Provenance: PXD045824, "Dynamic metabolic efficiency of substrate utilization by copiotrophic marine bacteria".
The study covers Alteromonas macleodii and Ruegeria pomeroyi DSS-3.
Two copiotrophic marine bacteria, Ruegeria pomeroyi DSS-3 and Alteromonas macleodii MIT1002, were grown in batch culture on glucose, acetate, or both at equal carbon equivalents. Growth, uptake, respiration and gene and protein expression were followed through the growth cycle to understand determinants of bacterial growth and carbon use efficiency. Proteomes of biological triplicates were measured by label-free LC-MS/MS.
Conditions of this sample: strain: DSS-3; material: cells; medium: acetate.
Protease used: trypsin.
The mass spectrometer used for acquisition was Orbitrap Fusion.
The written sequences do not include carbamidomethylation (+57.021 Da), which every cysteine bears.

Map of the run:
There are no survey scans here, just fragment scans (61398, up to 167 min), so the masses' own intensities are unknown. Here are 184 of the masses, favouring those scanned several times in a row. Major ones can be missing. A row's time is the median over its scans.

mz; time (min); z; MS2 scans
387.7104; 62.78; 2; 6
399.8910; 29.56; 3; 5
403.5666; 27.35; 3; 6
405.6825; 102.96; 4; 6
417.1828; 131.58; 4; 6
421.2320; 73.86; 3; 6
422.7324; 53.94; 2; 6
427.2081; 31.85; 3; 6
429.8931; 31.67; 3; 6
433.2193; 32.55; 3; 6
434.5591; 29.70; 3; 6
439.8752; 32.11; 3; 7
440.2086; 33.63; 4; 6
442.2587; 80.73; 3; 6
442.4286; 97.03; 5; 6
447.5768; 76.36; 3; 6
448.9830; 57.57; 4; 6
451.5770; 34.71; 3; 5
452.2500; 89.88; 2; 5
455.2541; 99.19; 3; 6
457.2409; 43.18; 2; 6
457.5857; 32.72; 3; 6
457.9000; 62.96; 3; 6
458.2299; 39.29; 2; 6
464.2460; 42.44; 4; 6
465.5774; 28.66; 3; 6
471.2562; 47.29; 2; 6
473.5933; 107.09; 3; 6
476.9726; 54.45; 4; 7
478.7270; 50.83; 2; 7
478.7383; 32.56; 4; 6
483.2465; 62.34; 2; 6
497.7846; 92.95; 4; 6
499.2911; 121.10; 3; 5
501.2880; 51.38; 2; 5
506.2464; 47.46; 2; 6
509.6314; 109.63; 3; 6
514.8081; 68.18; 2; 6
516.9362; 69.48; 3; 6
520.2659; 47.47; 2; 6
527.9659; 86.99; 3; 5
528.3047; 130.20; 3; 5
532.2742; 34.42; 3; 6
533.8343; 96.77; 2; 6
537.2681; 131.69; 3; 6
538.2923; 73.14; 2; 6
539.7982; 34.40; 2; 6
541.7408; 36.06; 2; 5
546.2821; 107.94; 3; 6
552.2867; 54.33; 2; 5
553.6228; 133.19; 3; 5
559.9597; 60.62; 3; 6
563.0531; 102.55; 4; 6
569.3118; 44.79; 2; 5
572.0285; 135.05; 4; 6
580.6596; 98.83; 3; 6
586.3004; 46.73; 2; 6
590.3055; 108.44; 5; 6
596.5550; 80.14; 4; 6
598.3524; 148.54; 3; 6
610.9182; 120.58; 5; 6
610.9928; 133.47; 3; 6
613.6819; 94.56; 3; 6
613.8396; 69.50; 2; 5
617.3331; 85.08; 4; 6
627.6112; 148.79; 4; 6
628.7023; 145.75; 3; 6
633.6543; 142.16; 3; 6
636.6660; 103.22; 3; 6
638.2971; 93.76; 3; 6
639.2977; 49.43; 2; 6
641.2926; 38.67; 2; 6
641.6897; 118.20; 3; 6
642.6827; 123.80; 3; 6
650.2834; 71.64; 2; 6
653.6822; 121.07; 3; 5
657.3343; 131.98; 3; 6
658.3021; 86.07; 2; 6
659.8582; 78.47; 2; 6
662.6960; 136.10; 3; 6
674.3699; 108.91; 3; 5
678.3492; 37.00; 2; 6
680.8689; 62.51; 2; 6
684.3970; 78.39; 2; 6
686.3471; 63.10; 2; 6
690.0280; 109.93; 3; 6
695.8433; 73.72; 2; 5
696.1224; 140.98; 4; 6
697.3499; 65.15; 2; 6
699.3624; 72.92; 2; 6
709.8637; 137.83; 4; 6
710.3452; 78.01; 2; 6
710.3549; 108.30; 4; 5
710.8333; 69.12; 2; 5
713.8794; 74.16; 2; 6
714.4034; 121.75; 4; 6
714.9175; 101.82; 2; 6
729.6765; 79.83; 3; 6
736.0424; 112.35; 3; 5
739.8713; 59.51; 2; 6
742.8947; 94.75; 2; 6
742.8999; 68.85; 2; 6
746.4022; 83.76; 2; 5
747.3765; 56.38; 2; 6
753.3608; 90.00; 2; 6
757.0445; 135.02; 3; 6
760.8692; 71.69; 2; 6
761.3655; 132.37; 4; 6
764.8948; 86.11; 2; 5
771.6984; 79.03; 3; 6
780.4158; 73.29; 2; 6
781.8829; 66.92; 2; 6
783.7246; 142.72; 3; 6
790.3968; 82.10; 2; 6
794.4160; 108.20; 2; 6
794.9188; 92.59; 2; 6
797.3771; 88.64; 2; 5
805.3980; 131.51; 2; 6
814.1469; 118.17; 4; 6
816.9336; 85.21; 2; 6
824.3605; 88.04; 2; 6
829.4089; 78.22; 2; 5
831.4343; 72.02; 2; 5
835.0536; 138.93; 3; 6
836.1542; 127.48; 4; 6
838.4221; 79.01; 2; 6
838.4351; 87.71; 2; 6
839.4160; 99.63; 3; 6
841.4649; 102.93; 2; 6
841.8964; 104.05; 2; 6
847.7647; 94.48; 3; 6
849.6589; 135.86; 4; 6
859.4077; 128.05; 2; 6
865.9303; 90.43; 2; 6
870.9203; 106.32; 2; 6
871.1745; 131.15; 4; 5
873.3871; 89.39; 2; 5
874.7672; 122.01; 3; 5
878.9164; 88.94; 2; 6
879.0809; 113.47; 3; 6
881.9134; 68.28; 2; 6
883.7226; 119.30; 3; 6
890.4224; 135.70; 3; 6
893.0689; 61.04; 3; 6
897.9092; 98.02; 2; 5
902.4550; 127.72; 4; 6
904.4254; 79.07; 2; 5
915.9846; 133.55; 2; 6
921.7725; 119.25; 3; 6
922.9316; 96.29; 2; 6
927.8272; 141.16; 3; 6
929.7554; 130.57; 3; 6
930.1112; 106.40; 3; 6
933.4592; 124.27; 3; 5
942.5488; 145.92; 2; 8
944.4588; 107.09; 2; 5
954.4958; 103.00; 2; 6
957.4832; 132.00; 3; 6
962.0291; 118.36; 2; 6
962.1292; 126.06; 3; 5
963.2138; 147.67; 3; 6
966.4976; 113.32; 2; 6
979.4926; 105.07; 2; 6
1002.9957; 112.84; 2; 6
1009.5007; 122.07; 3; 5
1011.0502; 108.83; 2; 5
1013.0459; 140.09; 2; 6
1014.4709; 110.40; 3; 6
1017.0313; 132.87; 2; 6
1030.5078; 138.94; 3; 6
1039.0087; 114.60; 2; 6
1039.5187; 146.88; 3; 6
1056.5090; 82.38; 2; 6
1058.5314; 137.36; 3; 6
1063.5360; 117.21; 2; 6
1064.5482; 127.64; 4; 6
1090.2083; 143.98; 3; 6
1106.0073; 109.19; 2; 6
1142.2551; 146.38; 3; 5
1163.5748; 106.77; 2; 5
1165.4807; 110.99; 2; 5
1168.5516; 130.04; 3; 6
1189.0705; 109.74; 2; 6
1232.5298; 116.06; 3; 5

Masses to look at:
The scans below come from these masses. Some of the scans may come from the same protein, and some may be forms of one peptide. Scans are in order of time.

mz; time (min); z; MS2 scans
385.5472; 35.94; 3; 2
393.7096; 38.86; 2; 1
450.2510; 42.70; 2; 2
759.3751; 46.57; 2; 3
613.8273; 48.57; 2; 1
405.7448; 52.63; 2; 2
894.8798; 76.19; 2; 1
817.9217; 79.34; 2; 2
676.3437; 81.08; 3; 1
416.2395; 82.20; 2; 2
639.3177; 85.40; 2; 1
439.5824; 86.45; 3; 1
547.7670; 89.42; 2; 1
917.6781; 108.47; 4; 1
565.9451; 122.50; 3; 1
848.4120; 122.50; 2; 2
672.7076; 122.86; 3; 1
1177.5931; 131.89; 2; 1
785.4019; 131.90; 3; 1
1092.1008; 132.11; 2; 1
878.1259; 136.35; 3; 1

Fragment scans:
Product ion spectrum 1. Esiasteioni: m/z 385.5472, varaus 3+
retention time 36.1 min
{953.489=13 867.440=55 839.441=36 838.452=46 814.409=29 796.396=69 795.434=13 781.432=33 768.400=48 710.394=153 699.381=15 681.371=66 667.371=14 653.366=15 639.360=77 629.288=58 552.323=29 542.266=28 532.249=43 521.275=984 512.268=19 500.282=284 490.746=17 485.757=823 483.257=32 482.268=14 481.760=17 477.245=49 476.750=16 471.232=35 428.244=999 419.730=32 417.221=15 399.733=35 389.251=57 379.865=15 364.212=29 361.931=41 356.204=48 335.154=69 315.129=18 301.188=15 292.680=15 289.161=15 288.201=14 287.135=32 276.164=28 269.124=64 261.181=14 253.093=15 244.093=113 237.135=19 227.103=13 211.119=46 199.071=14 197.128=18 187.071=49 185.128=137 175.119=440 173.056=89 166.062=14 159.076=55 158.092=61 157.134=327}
Sequences that fit: {"LADGAARPVER": "99%"}
From: PAN domain protein (SPO0133, Q5LWT4)
Interpreted peaks: y8^2 = 428.244; y10^2 = 521.275; y9^2 = 485.757; y1 = 175.119; a2 = 157.134; y4 = 500.282; y6-NH3 = 710.394; b2 = 185.128; int ADG = 244.093; int DG = 173.056; y5-NH3 = 639.360; y1-NH3 = 158.092; int AD-CO = 159.076; y9-NH3^2 = 477.245; int AD = 187.071; int GAAR = 356.204; y8-NH3 = 838.452; y7^2 = 399.733; y7-NH3 = 781.432; y8-NH3^2 = 419.730; y2-NH3 = 287.135; y4-NH3 = 483.257; y6^2 = 364.212; y10-H2O^2 = 512.268; int ADGA = 315.129; int PV = 197.128; b10-H2O^2 = 481.760; y9-H2O^2 = 476.750; y4-H2O = 482.268

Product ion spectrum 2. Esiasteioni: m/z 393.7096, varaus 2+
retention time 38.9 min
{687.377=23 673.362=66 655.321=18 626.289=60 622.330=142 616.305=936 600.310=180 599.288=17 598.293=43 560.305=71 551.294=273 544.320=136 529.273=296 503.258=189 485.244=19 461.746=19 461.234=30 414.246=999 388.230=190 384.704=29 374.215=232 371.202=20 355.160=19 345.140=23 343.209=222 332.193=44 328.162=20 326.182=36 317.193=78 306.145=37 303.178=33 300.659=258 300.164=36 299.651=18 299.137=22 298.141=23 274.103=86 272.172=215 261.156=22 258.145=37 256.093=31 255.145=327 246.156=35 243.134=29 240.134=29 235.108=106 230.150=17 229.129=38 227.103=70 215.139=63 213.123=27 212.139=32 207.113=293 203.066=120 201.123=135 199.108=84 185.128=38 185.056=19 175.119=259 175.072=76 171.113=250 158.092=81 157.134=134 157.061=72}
Sequences that fit: {"GLSDAAPR": "99%"}
From: PAN domain protein (SPO0133, Q5LWT4)
Interpreted peaks: y4 = 414.246; y6 = 616.305; y2-NH3 = 255.145; y5 = 529.273; y1 = 175.119; b2 = 171.113; y3 = 343.209; y2 = 272.172; int LS = 201.123; int SD = 203.066; int SDA = 274.103; y1-NH3 = 158.092; int SD-CO = 175.072; y6-H2O = 598.293; b3 = 258.145; y3-NH3 = 326.182; int SDA-H2O = 256.093; prec-H2O^2 = 384.704; b3-H2O = 240.134; int SDAA = 345.140; b4-H2O = 355.160; int SD-H2O = 185.056; y6-H2O^2 = 299.651; a3 = 230.150
Looks chimeric with: ALPEAAGR, charge 2, m/z 392.72; its peaks: b2 = 185.128; y3 = 303.178; y4 = 374.215; y5 = 503.258; y6 = 600.310

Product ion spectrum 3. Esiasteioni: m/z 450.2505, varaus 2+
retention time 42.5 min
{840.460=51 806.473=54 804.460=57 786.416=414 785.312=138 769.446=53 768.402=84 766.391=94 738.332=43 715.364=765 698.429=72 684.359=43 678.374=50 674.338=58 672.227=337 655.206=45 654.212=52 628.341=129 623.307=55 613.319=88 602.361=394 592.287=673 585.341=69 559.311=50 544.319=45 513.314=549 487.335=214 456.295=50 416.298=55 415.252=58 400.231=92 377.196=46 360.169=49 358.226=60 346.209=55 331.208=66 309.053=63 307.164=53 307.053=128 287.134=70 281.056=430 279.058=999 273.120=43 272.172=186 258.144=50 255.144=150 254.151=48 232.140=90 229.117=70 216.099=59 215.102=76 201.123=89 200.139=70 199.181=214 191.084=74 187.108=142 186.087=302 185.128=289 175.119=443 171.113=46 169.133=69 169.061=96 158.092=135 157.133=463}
Sequences that fit: {"LASDIQPR": "99%"}
From: PAN domain protein (SPO0133, Q5LWT4)
Interpreted peaks: y4 = 513.314; a2 = 157.133; y1 = 175.119; y7 = 786.416; b2 = 185.128; y2 = 272.172; y2-NH3 = 255.144; y1-NH3 = 158.092; y3 = 400.231; y7-H2O = 768.402; b3-H2O = 254.151

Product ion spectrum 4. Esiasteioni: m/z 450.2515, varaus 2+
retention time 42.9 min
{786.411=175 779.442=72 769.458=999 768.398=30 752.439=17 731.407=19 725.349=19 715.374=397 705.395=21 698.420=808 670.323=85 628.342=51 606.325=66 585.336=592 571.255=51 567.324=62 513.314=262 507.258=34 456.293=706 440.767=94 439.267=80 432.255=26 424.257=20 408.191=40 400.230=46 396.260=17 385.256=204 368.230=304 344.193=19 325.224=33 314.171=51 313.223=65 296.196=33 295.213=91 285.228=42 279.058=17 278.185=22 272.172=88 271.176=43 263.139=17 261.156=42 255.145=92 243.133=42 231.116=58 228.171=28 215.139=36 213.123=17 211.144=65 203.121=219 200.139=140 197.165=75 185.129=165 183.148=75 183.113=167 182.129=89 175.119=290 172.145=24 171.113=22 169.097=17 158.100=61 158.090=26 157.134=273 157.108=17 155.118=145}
Same precursor as scan 3 and at about the same time. The peaks in common include scan 3's b2, y1, y2, y3, y4 and y7.
Sequences that fit: {"LASDIQPR": "99%"}
From: PAN domain protein (SPO0133, Q5LWT4)
Interpreted peaks: y6 = 715.374; y1 = 175.119; a2 = 157.134; y4 = 513.314; y7 = 786.411; b2 = 185.129; y2-NH3 = 255.145; y2 = 272.172; y3 = 400.230; y7-H2O = 768.398; y1-NH3 = 158.090; y1-H2O = 157.108
Looks chimeric with: KAIEAPLR, charge 2, m/z 449.28; its peaks: b2 = 200.139; b3 = 313.223; y3 = 385.256; y4 = 456.293; y5 = 585.336; y6 = 698.420; y7 = 769.458

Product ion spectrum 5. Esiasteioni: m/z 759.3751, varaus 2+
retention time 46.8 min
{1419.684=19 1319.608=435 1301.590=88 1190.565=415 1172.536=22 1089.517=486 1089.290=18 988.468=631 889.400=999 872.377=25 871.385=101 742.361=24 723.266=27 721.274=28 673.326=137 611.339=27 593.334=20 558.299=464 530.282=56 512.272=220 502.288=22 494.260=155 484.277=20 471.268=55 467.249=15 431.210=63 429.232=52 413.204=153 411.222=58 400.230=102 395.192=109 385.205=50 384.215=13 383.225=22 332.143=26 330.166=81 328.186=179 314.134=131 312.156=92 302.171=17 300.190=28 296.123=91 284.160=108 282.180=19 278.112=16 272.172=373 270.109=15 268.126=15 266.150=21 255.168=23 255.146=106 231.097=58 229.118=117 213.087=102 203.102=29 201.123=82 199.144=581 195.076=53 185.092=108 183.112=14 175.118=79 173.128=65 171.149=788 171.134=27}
Sequences that fit: {"VVETTVESDSAQPR": "99%"}
From: PAN domain protein (SPO0133, Q5LWT4)
Interpreted peaks: y8 = 889.400; a2 = 171.149; y9 = 988.468; b2 = 199.144; y10 = 1089.517; y5 = 558.299; y12 = 1319.608; y11 = 1190.565; y2 = 272.172; b5-H2O = 512.272; b3 = 328.186; y6 = 673.326; int ETT-H2O = 314.134; int VE = 229.118; int TT-H2O = 185.092; int TTV-H2O = 284.160; y2-NH3 = 255.146; y3 = 400.230; int ET-H2O = 213.087; y8-H2O = 871.385; int VET-H2O = 312.156; y12-H2O = 1301.590; int TV = 201.123; int VET = 330.166; y1 = 175.118; int TV-CO = 173.128; int VETT = 431.210; int ET = 231.097; b4-H2O = 411.222; b5 = 530.282; y4 = 471.268; b4 = 429.232; int TT = 203.102; a3 = 300.190; b6-H2O = 611.339; int ETT = 332.143; y8-NH3 = 872.377; a5 = 502.288; int TTV = 302.171; int TV-H2O = 183.112

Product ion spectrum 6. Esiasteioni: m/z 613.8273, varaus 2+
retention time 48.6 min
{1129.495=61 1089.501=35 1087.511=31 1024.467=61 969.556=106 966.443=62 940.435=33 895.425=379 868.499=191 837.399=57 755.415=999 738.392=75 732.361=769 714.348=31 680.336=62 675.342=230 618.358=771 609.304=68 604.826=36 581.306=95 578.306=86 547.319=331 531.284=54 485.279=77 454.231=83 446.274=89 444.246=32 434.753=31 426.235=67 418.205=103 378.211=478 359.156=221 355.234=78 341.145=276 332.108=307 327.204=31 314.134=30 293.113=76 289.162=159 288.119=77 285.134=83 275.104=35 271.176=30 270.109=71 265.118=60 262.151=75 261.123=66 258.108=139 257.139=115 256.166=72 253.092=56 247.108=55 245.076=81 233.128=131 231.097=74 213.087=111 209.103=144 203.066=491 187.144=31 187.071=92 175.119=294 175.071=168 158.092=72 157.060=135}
Sequences that fit: {"AGETIHATALSR": "99%"}
From: PAN domain protein (SPO0133, Q5LWT4)
Interpreted peaks: y7 = 755.415; y6 = 618.358; y7^2 = 378.211; y5 = 547.319; y1 = 175.119; b4-H2O = 341.145; b4 = 359.156; y8 = 868.499; int HA = 209.103; b3 = 258.108; int ET-H2O = 213.087; y9 = 969.556; a6 = 581.306; int GE = 187.071; y4 = 446.274; y11^2 = 578.306; b5-H2O = 454.231; y9^2 = 485.279; int GET = 288.119; y2 = 262.151; y7-NH3 = 738.392; int ET = 231.097; y1-NH3 = 158.092; int GET-H2O = 270.109; b6 = 609.304; y8-NH3^2 = 426.235; b7 = 680.336; prec-H2O^2 = 604.826; y8^2 = 434.753

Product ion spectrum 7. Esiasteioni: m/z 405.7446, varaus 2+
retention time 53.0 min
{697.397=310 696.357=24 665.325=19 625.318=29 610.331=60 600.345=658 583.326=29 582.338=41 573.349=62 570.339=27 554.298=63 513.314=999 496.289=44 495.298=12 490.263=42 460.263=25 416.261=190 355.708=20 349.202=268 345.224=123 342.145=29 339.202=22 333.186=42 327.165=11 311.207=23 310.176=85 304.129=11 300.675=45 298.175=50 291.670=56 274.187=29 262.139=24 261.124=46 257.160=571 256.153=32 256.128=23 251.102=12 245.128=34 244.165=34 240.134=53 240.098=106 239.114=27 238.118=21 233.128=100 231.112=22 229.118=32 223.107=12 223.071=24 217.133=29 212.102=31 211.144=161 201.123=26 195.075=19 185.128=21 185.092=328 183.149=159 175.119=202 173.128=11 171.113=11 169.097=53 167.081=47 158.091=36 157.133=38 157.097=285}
Sequences that fit: {"LPSPAAVR": "99%"}
From: PAN domain protein (SPO0133, Q5LWT4)
Interpreted peaks: y5 = 513.314; y6 = 600.345; y5^2 = 257.160; int PS = 185.092; y7 = 697.397; int PS-CO = 157.097; y7^2 = 349.202; y1 = 175.119; y4 = 416.261; b2 = 211.144; a2 = 183.149; y3 = 345.224; y6-H2O^2 = 291.670; int PAA = 240.134; int PA = 169.097; b3 = 298.175; int PS-H2O = 167.081; y6^2 = 300.675; y5-NH3 = 496.289; y6-H2O = 582.338; y1-NH3 = 158.091; y2 = 274.187; int SPA = 256.128; int PAAV = 339.202; int SPA-H2O = 238.118; int SPAA = 327.165; int AV = 171.113

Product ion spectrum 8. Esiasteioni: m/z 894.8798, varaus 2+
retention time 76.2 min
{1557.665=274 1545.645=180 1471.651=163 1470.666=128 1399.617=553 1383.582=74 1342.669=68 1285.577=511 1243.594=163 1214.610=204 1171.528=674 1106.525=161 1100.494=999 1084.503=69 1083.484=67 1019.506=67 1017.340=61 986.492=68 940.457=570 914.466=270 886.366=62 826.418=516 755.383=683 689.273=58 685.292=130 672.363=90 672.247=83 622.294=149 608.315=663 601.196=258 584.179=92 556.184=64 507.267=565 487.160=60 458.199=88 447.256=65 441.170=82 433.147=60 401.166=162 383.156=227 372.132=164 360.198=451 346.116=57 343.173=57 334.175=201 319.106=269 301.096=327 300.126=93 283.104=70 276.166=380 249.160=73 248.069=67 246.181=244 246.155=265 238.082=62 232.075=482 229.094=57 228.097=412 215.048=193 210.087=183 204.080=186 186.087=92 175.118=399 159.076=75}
Sequences that fit: {"ACSANNACNAFTFNAR": "99%"}
From: PAN domain protein (SPO0133, Q5LWT4)
Interpreted peaks: y9 = 1100.494; y6 = 755.383; y10 = 1171.528; y5 = 608.315; y8 = 940.457; y4 = 507.267; y12 = 1399.617; y7 = 826.418; y11 = 1285.577; b2 = 232.075; y3 = 360.198; y1 = 175.118; b3-H2O = 301.096; b3 = 319.106; y2 = 246.155; a2 = 204.080; b4-H2O = 372.132; y13 = 1470.666; int AN = 186.087; b7-NH3 = 672.247; int SA = 159.076; int CS = 248.069; prec-NH3^2 = 886.366; b10-NH3 = 1017.340; int CSAN = 433.147; b5-NH3 = 487.160; b7 = 689.273; int NAC = 346.116; int NN = 229.094; y3-NH3 = 343.173
Looks chimeric with: AVYLQTQAGNAPALDTR, charge 2, m/z 894.96; its peaks: y2 = 276.166; b3 = 334.175; y6 = 672.363; y9 = 914.466; b12 = 1214.610; y13 = 1342.669

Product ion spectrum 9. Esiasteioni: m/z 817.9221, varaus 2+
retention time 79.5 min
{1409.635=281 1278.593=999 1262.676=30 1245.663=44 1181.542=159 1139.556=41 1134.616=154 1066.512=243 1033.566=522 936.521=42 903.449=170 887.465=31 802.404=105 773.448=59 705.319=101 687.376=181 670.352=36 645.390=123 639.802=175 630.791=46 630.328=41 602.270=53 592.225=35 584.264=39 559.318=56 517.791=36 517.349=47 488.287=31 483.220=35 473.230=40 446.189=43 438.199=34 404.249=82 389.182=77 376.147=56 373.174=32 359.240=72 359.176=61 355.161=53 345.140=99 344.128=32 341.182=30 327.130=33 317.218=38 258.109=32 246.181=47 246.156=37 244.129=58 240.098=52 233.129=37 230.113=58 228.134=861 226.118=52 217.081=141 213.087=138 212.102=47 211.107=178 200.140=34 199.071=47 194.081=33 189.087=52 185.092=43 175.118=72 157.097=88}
Sequences that fit: {"GVSEQTPYQGALSAVK": "99%"}
From: PAN domain protein (SPO0133, Q5LWT4)
Interpreted peaks: y10 = 1033.566; y11 = 1134.616; y7 = 645.390; int SEQ = 345.140; b2 = 157.097; y4 = 404.249; int PYQ = 389.182; y8 = 773.448; b3 = 244.129; b6 = 602.270; b4-H2O = 355.161; b3-H2O = 226.118; y2 = 246.181; int SEQT = 446.189; y9 = 936.521; int PYQGAL = 630.328; b6-H2O = 584.264; y3 = 317.218; b5-H2O = 483.220; int SEQ-H2O = 327.130; b4 = 373.174; y12 = 1262.676
Looks chimeric with: VQMPDYTDQAELAR, charge 2, m/z 818.88; its peaks: y1 = 175.118; b2 = 228.134; y2 = 246.156; b3 = 359.176; y3 = 359.240; y5 = 559.318; y6 = 687.376; y7 = 802.404; y8 = 903.449; y9 = 1066.512; y10 = 1181.542; y11 = 1278.593; y12 = 1409.635

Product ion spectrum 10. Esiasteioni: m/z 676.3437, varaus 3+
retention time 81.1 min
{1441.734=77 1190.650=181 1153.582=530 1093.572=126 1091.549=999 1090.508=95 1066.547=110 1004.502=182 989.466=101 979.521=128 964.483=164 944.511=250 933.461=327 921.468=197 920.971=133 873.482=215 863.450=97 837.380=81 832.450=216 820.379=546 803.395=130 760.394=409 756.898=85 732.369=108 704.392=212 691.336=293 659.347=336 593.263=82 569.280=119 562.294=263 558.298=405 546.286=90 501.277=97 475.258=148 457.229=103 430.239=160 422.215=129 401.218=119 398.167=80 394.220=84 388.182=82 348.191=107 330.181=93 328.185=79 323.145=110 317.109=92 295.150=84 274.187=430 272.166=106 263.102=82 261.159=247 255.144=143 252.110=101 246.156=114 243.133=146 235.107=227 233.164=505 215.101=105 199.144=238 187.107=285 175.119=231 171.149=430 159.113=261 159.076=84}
Sequences that fit: {"VSDGGVAGGHVFALTTGASAPR": "90%"}
From: PAN domain protein (SPO0133, Q5LWT4)
Interpreted peaks: y8 = 760.394; y6 = 558.298; y7 = 659.347; b2 = 187.107; a2 = 159.113; y10 = 944.511; y1 = 175.119; y9 = 873.482; y20^2 13C = 921.468; y12 = 1190.650; y21^2 = 964.483; y4 = 430.239; y2-NH3 = 255.144; y20^2 = 920.971; int AGGH = 323.145; int GGH = 252.110; y5 = 501.277; y19^2 = 863.450; y7^2 = 330.181; int SDGG = 317.109; y16^2 = 756.898; b10 = 837.380; b5-H2O = 398.167; y15 = 1441.734

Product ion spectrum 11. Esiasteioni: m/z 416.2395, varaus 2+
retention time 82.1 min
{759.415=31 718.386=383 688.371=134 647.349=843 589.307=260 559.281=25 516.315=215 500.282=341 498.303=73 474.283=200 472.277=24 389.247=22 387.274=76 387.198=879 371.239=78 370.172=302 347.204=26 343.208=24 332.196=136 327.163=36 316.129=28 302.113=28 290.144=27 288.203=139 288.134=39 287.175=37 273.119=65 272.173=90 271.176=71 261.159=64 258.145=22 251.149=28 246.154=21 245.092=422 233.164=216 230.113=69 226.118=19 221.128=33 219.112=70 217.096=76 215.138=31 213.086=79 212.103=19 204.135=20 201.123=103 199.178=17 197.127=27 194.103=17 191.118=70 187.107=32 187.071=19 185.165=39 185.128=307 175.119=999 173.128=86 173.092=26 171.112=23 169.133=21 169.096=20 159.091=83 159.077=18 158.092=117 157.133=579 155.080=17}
Sequences that fit: {"LAFLPDR": "99%"}
From: PAN domain protein (SPO0133, Q5LWT4)
Interpreted peaks: y1 = 175.119; y3 = 387.198; y5 = 647.349; a2 = 157.133; y6 = 718.386; y4 = 500.282; b2 = 185.128; y3-NH3 = 370.172; int FL-CO = 233.164; b3 = 332.196; y1-NH3 = 158.092; int PD = 213.086; int AF-CO = 191.118; int AF = 219.112; y2-NH3 = 273.119; int FL = 261.159; y2 = 290.144

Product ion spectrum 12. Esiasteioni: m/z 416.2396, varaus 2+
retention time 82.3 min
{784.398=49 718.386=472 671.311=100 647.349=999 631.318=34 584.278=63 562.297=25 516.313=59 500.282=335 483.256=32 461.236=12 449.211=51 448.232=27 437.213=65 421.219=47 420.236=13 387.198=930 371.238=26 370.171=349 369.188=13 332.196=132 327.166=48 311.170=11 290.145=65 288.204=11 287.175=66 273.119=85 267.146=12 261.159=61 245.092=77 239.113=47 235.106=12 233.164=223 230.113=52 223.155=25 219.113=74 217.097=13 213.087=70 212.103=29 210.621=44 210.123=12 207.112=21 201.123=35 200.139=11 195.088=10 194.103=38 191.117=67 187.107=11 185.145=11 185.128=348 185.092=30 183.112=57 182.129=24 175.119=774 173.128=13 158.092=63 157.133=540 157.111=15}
Same precursor as scan 11 and at about the same time. The peaks in common include scan 11's b2, b3, y1, y2, y3, y4, y5 and y6.
Sequences that fit: {"LAFLPDR": "99%"}
From: PAN domain protein (SPO0133, Q5LWT4)
Interpreted peaks: y5 = 647.349; y3 = 387.198; y1 = 175.119; a2 = 157.133; y6 = 718.386; y3-NH3 = 370.171; b2 = 185.128; y4 = 500.282; int FL-CO = 233.164; b3 = 332.196; y2-NH3 = 273.119; int AF = 219.113; int PD = 213.087; int AF-CO = 191.117; y2 = 290.145; y1-NH3 = 158.092; int FL = 261.159; y4-NH3 = 483.256; int PD-CO = 185.092; y3-H2O = 369.188
Looks chimeric with: QVTHISFFDR, charge 3, m/z 417.22; its peaks: y3 = 437.213; y4 = 584.278; y5 = 671.311; y6 = 784.398

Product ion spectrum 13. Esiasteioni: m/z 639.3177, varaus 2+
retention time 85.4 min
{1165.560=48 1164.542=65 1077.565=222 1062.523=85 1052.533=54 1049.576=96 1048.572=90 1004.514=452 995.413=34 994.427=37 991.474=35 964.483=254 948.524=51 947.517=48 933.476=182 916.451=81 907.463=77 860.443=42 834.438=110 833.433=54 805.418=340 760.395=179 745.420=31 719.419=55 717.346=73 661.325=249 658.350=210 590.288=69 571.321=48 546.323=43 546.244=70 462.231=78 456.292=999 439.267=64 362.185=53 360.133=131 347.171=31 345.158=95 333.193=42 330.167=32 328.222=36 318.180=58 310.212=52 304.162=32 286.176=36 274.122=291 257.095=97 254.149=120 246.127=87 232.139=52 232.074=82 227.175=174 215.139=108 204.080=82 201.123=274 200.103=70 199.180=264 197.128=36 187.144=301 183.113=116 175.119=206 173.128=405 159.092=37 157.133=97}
Sequences that fit: {"ICAQFSDPLAR": "99%"}
From: PAN domain protein (SPO0133, Q5LWT4)
Interpreted peaks: y4 = 456.292; y9 = 1004.514; y7 = 805.418; b2 = 274.122; y6 = 658.350; y1 = 175.119; y8 = 933.476; int CAQ = 360.133; b3 = 345.158; a2 = 246.127; y8-NH3 = 916.451; y10 = 1164.542; y4-NH3 = 439.267; y5 = 571.321; int AQF = 347.171
Looks chimeric with: TVLGFVAQGTER, charge 2, m/z 639.35; its peaks: b2 = 201.123; y2 = 304.162; y4 = 462.231; y5 = 590.288; y6 = 661.325; y7 = 760.395; y8 = 907.463; y9 = 964.483; y10 = 1077.565

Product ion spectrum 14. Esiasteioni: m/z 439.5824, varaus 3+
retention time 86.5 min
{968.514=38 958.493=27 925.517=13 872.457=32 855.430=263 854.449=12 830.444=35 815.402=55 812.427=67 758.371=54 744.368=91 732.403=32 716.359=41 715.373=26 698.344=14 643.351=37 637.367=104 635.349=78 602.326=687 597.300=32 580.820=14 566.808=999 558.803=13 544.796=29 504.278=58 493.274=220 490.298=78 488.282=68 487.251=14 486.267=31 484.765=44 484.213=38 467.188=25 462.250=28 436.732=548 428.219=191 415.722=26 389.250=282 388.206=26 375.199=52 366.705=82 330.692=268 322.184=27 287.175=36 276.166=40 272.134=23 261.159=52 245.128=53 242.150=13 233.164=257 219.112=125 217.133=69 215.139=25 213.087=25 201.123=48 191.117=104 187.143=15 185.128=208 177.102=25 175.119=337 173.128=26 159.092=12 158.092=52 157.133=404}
Against scan 12, this peptide measures about 485.26 Da heavier. Recurring here: scan 12's b2 and y1. Moved by the same mass: scan 12's y3 to 872.457 (y7 here).
Sequences that fit: {"LAFLPDRDLTR": "99%"}
From: PAN domain protein (SPO0133, Q5LWT4)
Interpreted peaks: y9^2 = 566.808; y10^2 = 602.326; y7^2 = 436.732; a2 = 157.133; y1 = 175.119; y3 = 389.250; y5^2 = 330.692; y7-NH3 = 855.430; int FL-CO = 233.164; y8^2 = 493.274; b2 = 185.128; y7-NH3^2 = 428.219; int AF = 219.112; int AF-CO = 191.117; y4 = 504.278; y6-NH3 = 758.371; int FL = 261.159; y1-NH3 = 158.092; y8-NH3^2 = 484.765; y2 = 276.166; y8-NH3 = 968.514; int PDRD = 484.213; y5-NH3 = 643.351; y7 = 872.457; int PDRDL = 597.300; y4-H2O = 486.267; y6^2 = 388.206; int LT = 215.139; int PD = 213.087; int DR = 272.134; int LT-CO = 187.143; int PDRDLT = 698.344; y4-NH3 = 487.251; y7-H2O = 854.449

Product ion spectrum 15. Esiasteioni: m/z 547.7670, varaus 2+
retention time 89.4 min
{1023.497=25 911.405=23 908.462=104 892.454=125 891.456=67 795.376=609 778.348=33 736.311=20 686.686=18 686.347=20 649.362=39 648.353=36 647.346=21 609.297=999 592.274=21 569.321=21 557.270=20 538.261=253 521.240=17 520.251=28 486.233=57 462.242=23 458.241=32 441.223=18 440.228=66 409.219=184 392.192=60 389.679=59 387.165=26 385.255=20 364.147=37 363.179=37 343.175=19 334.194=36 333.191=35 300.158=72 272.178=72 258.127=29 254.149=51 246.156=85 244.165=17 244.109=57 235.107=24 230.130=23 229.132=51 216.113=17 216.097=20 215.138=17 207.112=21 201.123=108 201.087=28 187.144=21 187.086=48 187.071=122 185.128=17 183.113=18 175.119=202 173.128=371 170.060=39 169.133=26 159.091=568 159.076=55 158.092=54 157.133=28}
Sequences that fit: {"ADLWAEYAR": "99%"}
From: PAN domain protein (SPO0133, Q5LWT4)
Interpreted peaks: y5 = 609.297; y6 = 795.376; imm W = 159.091; y4 = 538.261; y1 = 175.119; y3 = 409.219; b2 = 187.071; y7 = 908.462; y2 = 246.156; b3 = 300.158; y3-NH3 = 392.192; y6-NH3^2 = 389.679; b4 = 486.233; a2 = 159.076; y1-NH3 = 158.092; y2-NH3 = 229.132; int AEY = 364.147; y6-NH3 = 778.348; a4 = 458.241; int AE = 201.087; y4-H2O = 520.251; int WAE = 387.165; int YA = 235.107; y5-NH3 = 592.274; int YA-CO = 207.112; b5 = 557.270

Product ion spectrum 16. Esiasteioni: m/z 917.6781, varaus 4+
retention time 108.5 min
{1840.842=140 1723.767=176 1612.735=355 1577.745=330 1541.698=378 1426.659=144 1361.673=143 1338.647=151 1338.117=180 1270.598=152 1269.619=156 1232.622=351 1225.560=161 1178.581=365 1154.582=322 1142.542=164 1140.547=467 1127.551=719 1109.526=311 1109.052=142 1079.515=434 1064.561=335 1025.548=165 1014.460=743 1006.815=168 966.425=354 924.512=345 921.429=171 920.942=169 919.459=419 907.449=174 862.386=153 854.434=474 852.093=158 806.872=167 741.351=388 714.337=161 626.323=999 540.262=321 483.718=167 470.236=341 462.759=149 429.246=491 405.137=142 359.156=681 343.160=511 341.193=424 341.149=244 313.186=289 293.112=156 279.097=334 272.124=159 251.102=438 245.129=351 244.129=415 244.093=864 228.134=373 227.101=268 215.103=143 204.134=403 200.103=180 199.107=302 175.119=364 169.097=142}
Sequences that fit: {"SGVDYEPFVHSPEGDLVVQADGNQLCLDGVEHGK": "90%"}
From: PAN domain protein (SPO0133, Q5LWT4)
Interpreted peaks: y6 = 626.323; int ADG = 244.093; y9 = 1014.460; y10 = 1127.551; b4 = 359.156; y8 = 854.434; y3 = 341.193; b3 = 244.129; y2 = 204.134; y7 = 741.351; y14 = 1541.698; y15 = 1612.735; y4 = 470.236; b4-H2O = 341.149; y16-NH3 = 1723.767; y15^2 = 806.872; int GVD = 272.124; y16-NH3^2 = 862.386; y13 = 1426.659

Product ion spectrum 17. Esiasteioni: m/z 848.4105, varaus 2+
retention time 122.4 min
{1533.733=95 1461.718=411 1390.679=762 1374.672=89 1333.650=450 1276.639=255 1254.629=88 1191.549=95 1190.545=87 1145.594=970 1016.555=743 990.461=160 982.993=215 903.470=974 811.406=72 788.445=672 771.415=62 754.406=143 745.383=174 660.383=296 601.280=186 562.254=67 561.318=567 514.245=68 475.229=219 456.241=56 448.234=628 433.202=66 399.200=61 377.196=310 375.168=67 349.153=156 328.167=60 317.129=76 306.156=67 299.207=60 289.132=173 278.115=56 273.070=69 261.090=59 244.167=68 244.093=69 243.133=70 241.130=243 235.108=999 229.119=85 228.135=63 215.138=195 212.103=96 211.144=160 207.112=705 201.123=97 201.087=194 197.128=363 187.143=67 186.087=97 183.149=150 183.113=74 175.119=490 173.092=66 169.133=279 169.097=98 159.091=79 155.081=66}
Sequences that fit: {"YAAGGMELDQVIAAMR": "99%"}
From: PAN domain protein (SPO0133, Q5LWT4)
Interpreted peaks: b2 = 235.108; y8 = 903.470; y10 = 1145.594; b14 = 1390.679; y9 = 1016.555; a2 = 207.112; y7 = 788.445; y4 = 448.234; y5 = 561.318; y1 = 175.119; y12 = 1333.650; y14 = 1461.718; y3 = 377.196; y6 = 660.383; y11 = 1276.639; int EL-CO = 215.138; y2-NH3 = 289.132; int AGG = 186.087; int LD-CO = 201.123; int LD = 229.119; int AGGM = 317.129; int EL = 243.133; int DQ = 244.093; y2 = 306.156; int QV = 228.135; y7-NH3 = 771.415; int ME = 261.090; int LDQV = 456.241

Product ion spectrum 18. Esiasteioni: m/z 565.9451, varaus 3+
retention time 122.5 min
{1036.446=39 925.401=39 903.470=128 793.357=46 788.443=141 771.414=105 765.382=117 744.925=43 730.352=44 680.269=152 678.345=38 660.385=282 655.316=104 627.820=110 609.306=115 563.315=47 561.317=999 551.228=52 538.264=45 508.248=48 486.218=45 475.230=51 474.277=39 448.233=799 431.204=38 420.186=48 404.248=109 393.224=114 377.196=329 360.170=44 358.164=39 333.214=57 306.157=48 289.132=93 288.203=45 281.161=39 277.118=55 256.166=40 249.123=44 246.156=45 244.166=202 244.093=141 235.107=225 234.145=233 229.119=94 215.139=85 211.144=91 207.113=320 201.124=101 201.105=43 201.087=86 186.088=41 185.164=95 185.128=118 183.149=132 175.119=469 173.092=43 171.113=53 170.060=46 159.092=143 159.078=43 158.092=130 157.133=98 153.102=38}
The same neutral mass as scan 17, in a different charge state and at about the same time. Shared peaks include that scan's y1, y2, y3, y4, y5, y6, y7 and y8.
Sequences that fit: {"YAAGGMELDQVIAAMR": "99%"}
From: PAN domain protein (SPO0133, Q5LWT4)
Interpreted peaks: y5 = 561.317; y4 = 448.233; y1 = 175.119; y3 = 377.196; a2 = 207.113; y6 = 660.385; b2 = 235.107; b7 = 680.269; int DQ = 244.093; y7 = 788.443; y1-NH3 = 158.092; y8 = 903.470; int IA = 185.128; y7-NH3 = 771.414; int LD-CO = 201.124; int IA-CO = 157.133; int LD = 229.119; y2-NH3 = 289.132; b6 = 551.228; y2 = 306.157; b5 = 420.186; b8 = 793.357; int ELDQ = 486.218; y3-NH3 = 360.170; int AGG = 186.088; int IAA = 256.166; y5^2 = 281.161; b10 = 1036.446; y4-NH3 = 431.204
Looks chimeric with: AEERPFVTLFDFAR, charge 3, m/z 566.63; its peaks: b2 = 201.087; y2 = 246.156; y3 = 393.224; y4 = 508.248; y5 = 655.316; b6 = 730.352

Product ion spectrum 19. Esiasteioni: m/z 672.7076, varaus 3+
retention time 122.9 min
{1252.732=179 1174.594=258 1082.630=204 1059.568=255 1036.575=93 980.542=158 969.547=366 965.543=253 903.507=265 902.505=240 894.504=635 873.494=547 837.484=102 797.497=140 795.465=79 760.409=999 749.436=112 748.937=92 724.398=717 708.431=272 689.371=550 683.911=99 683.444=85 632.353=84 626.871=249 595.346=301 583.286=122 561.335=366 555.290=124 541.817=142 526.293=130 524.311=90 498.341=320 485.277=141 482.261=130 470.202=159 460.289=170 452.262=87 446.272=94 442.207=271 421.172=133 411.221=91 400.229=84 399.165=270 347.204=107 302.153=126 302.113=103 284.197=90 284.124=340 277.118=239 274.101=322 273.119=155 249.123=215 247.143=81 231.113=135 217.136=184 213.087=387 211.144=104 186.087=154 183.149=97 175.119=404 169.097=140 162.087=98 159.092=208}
Sequences that fit: {"LPLAEAISGQAAGIYTLTAR": "99%"}
From: PAN domain protein (SPO0133, Q5LWT4)
Interpreted peaks: y6 = 724.398; y8 = 894.504; y1 = 175.119; y5 = 561.335; b6 = 595.346; b7 = 708.431; y9 = 965.543; y4 = 460.289; b10 = 980.542; int SGQ = 273.119; int PLAEA = 482.261; y3 = 347.204; b2 = 211.144; y7 = 837.484; a2 = 183.149; y10 = 1036.575; int PLAE = 411.221; b5 = 524.311; b8 = 795.465
Looks chimeric with: APDWLAGWTGIR, charge 2, m/z 671.85; its peaks: b2 = 169.097; b3 = 284.124; y4 = 446.272; b4 = 470.202; b5 = 583.286; y5 = 632.353; y6 = 689.371; y7 = 760.409; y8 = 873.494; y9 = 1059.568; y10 = 1174.594

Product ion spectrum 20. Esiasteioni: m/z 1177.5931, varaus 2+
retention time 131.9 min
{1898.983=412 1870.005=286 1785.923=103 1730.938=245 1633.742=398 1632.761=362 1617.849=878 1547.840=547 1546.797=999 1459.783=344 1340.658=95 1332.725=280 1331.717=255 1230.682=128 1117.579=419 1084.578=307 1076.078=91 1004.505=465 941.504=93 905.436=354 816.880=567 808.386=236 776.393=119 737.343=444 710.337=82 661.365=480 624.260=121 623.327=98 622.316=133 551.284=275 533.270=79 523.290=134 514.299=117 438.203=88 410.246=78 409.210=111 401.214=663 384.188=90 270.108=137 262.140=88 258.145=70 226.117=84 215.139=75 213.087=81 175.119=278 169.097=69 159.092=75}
Sequences that fit: {"ADPDGPALASQTLLVEDFLPER": "99%"}
From: PAN domain protein (SPO0133, Q5LWT4)
Interpreted peaks: y13 = 1546.797; y14 = 1617.849; y3 = 401.214; y5 = 661.365; y8 = 1004.505; b8 = 737.343; y9 = 1117.579; y7 = 905.436; y12 = 1459.783; y20^2 = 1084.578; y11 13C = 1332.725; y1 = 175.119; int PDGPAL = 551.284; y11 = 1331.717; y15 = 1730.938; b9 = 808.386; int PDG = 270.108; y10 = 1230.682; b7 = 624.260; y6 = 776.393; y4 = 514.299; y17-NH3^2 = 941.504; y3-NH3 = 384.188; int GPA = 226.117; int DP = 213.087; int TL = 215.139; int PA = 169.097

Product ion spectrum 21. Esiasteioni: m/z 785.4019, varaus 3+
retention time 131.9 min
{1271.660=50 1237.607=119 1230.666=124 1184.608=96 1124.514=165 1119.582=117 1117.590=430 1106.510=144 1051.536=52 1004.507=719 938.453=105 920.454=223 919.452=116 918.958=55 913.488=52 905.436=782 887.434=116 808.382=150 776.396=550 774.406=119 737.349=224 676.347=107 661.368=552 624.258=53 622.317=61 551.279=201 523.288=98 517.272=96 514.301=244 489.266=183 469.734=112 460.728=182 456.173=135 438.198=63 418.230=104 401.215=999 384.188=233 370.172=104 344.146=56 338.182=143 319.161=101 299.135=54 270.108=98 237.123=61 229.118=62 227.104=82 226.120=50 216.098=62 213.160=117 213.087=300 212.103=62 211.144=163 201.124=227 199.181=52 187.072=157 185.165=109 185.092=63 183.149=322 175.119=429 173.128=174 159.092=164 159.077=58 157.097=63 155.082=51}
The same neutral mass as scan 20, in a different charge state and at about the same time. Recurring here: that scan's y3, y4, y5, y6, y7, y8, y9 and y10.
Sequences that fit: {"ADPDGPALASQTLLVEDFLPER": "99%"}
From: PAN domain protein (SPO0133, Q5LWT4)
Interpreted peaks: y3 = 401.215; y7 = 905.436; y8 = 1004.507; y5 = 661.368; y6 = 776.396; y9 = 1117.590; y1 = 175.119; int LP-CO = 183.149; int DP = 213.087; y4 = 514.301; y3-NH3 = 384.188; int VE-CO = 201.124; b8 = 737.349; int PDGPAL = 551.279; b12 = 1124.514; int LP = 211.144; b2 = 187.072; b9 = 808.382; b12-H2O = 1106.510; b5 = 456.173; y10 = 1230.666; b13 = 1237.607; int LV = 213.160; y7-H2O = 887.434; int LV-CO = 185.165; int PDG = 270.108; int PE = 227.104; int PDGPA = 438.198; int DP-CO = 185.092; int VE = 229.118; int SQ = 216.098; a2 = 159.077; int VED = 344.146; b7 = 624.258; int GP = 155.082; int GPA = 226.120

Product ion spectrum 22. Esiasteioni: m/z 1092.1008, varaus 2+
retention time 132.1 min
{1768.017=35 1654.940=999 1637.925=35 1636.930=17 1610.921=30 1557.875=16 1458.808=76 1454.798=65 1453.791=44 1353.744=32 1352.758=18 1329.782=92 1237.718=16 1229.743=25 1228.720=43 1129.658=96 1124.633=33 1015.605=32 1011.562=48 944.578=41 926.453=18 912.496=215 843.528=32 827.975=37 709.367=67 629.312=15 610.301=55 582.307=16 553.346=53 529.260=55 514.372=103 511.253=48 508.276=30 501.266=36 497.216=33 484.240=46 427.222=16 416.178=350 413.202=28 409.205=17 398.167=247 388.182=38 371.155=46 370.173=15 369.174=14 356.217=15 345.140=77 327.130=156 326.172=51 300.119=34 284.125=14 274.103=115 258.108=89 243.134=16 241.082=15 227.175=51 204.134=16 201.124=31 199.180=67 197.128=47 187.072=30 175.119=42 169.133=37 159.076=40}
Sequences that fit: {"SADAAIPVETVNATTLDLILR": "99%"}
From: PAN domain protein (SPO0133, Q5LWT4)
Interpreted peaks: y15 = 1654.940; b5 = 416.178; b5-H2O = 398.167; b4-H2O = 327.130; b3 = 274.103; y4 = 514.372; y10 = 1129.658; y12 = 1329.782; int ADA = 258.108; b4 = 345.140; y13 = 1458.808; b6 = 529.260; int PVE = 326.172; b6-H2O = 511.253; int PV = 197.128; y11 = 1228.720; y1 = 175.119; y8 = 944.578; b2 = 159.076; a5 = 388.182; int PV-CO = 169.133; y15^2 = 827.975; a6 = 501.266; y15-NH3 = 1637.925; y16 = 1768.017; y7 = 843.528; y9 = 1015.605; int TV = 201.124; int AD = 187.072; y15-H2O = 1636.930; y14 = 1557.875
Looks chimeric with: LIEEGSVTDLLVPFDHIVGK, charge 2, m/z 1091.09; its peaks: y2 = 204.134; b2 = 227.175; b3 = 356.217; y5 = 553.346; b6 = 629.312; y8 = 912.496; y9 = 1011.562; y12 = 1352.758

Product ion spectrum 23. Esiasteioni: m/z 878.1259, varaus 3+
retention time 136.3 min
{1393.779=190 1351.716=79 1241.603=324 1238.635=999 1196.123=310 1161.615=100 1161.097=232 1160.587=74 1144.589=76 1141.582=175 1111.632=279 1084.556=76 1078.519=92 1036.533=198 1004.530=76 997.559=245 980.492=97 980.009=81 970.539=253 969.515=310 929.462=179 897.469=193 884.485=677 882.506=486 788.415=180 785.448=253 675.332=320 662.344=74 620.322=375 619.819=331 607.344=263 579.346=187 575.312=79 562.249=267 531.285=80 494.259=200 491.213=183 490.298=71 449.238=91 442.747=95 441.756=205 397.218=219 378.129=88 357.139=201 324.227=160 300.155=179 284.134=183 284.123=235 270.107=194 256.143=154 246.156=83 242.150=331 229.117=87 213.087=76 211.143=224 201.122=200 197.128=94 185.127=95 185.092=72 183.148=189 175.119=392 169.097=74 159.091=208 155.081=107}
Sequences that fit: {"IDFDLALPDAPILPGDSPPLSIEAR": "90%"}
From: PAN domain protein (SPO0133, Q5LWT4)
Interpreted peaks: y12 = 1238.635; y8 = 882.506; y1 = 175.119; y12^2 13C = 620.322; y12^2 = 619.819; b6 = 675.332; int PDAPIL = 607.344; y7 = 785.448; int PDA = 284.123; y8^2 = 441.756; int PGDS = 357.139; a2 = 201.122; int PDAPI = 494.259; int PGD = 270.107; b4 = 491.213; b7 = 788.415; int DLA = 300.155; y11 = 1141.582; int PIL = 324.227; int DFD = 378.129; b2 = 229.117; y2 = 246.156; y13 = 1351.716; y5 = 575.312; y10 = 1084.556
Looks chimeric with: HAAPALTDLMGYPWILPPAETTLR, charge 3, m/z 878.80; its peaks: y4 = 490.298; y8 = 884.485; y9 = 997.559; y12 = 1393.779

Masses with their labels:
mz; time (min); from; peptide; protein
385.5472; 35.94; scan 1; LADGAARPVER; PAN domain protein (Q5LWT4)
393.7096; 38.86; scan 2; GLSDAAPR; PAN domain protein (Q5LWT4)
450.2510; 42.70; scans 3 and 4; LASDIQPR; PAN domain protein (Q5LWT4)
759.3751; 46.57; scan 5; VVETTVESDSAQPR; PAN domain protein (Q5LWT4)
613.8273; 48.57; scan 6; AGETIHATALSR; PAN domain protein (Q5LWT4)
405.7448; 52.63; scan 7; LPSPAAVR; PAN domain protein (Q5LWT4)
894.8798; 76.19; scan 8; ACSANNACNAFTFNAR; PAN domain protein (Q5LWT4)
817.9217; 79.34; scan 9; GVSEQTPYQGALSAVK; PAN domain protein (Q5LWT4)
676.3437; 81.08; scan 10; VSDGGVAGGHVFALTTGASAPR; PAN domain protein (Q5LWT4)
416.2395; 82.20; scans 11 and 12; LAFLPDR; PAN domain protein (Q5LWT4)
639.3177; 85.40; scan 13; ICAQFSDPLAR; PAN domain protein (Q5LWT4)
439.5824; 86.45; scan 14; LAFLPDRDLTR; PAN domain protein (Q5LWT4)
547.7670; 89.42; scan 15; ADLWAEYAR; PAN domain protein (Q5LWT4)
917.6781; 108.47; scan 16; SGVDYEPFVHSPEGDLVVQADGNQLCLDGVEHGK; PAN domain protein (Q5LWT4)
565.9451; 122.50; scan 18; YAAGGMELDQVIAAMR; PAN domain protein (Q5LWT4)
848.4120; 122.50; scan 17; YAAGGMELDQVIAAMR; PAN domain protein (Q5LWT4)
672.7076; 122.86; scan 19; LPLAEAISGQAAGIYTLTAR; PAN domain protein (Q5LWT4)
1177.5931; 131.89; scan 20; ADPDGPALASQTLLVEDFLPER; PAN domain protein (Q5LWT4)
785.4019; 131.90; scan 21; ADPDGPALASQTLLVEDFLPER; PAN domain protein (Q5LWT4)
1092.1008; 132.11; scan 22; SADAAIPVETVNATTLDLILR; PAN domain protein (Q5LWT4)
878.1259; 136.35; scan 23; IDFDLALPDAPILPGDSPPLSIEAR; PAN domain protein (Q5LWT4)

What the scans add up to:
- Scans 1, 2, 3, 4, 5, 6, 7, 8, 9, 10, 11, 12, 13, 14, 15, 16, 17, 18, 19, 20, 21, 22 and 23: 19 peptides of PAN domain protein (SPO0133, Q5LWT4). These scans cover residues 60-75, 84-107, 117-127, 139-154, 176-184, 247-254, 272-330, 377-397, 452-471, 509-516, 608-619, 647-668, 677-723 and 804-814 of its 1808 residues.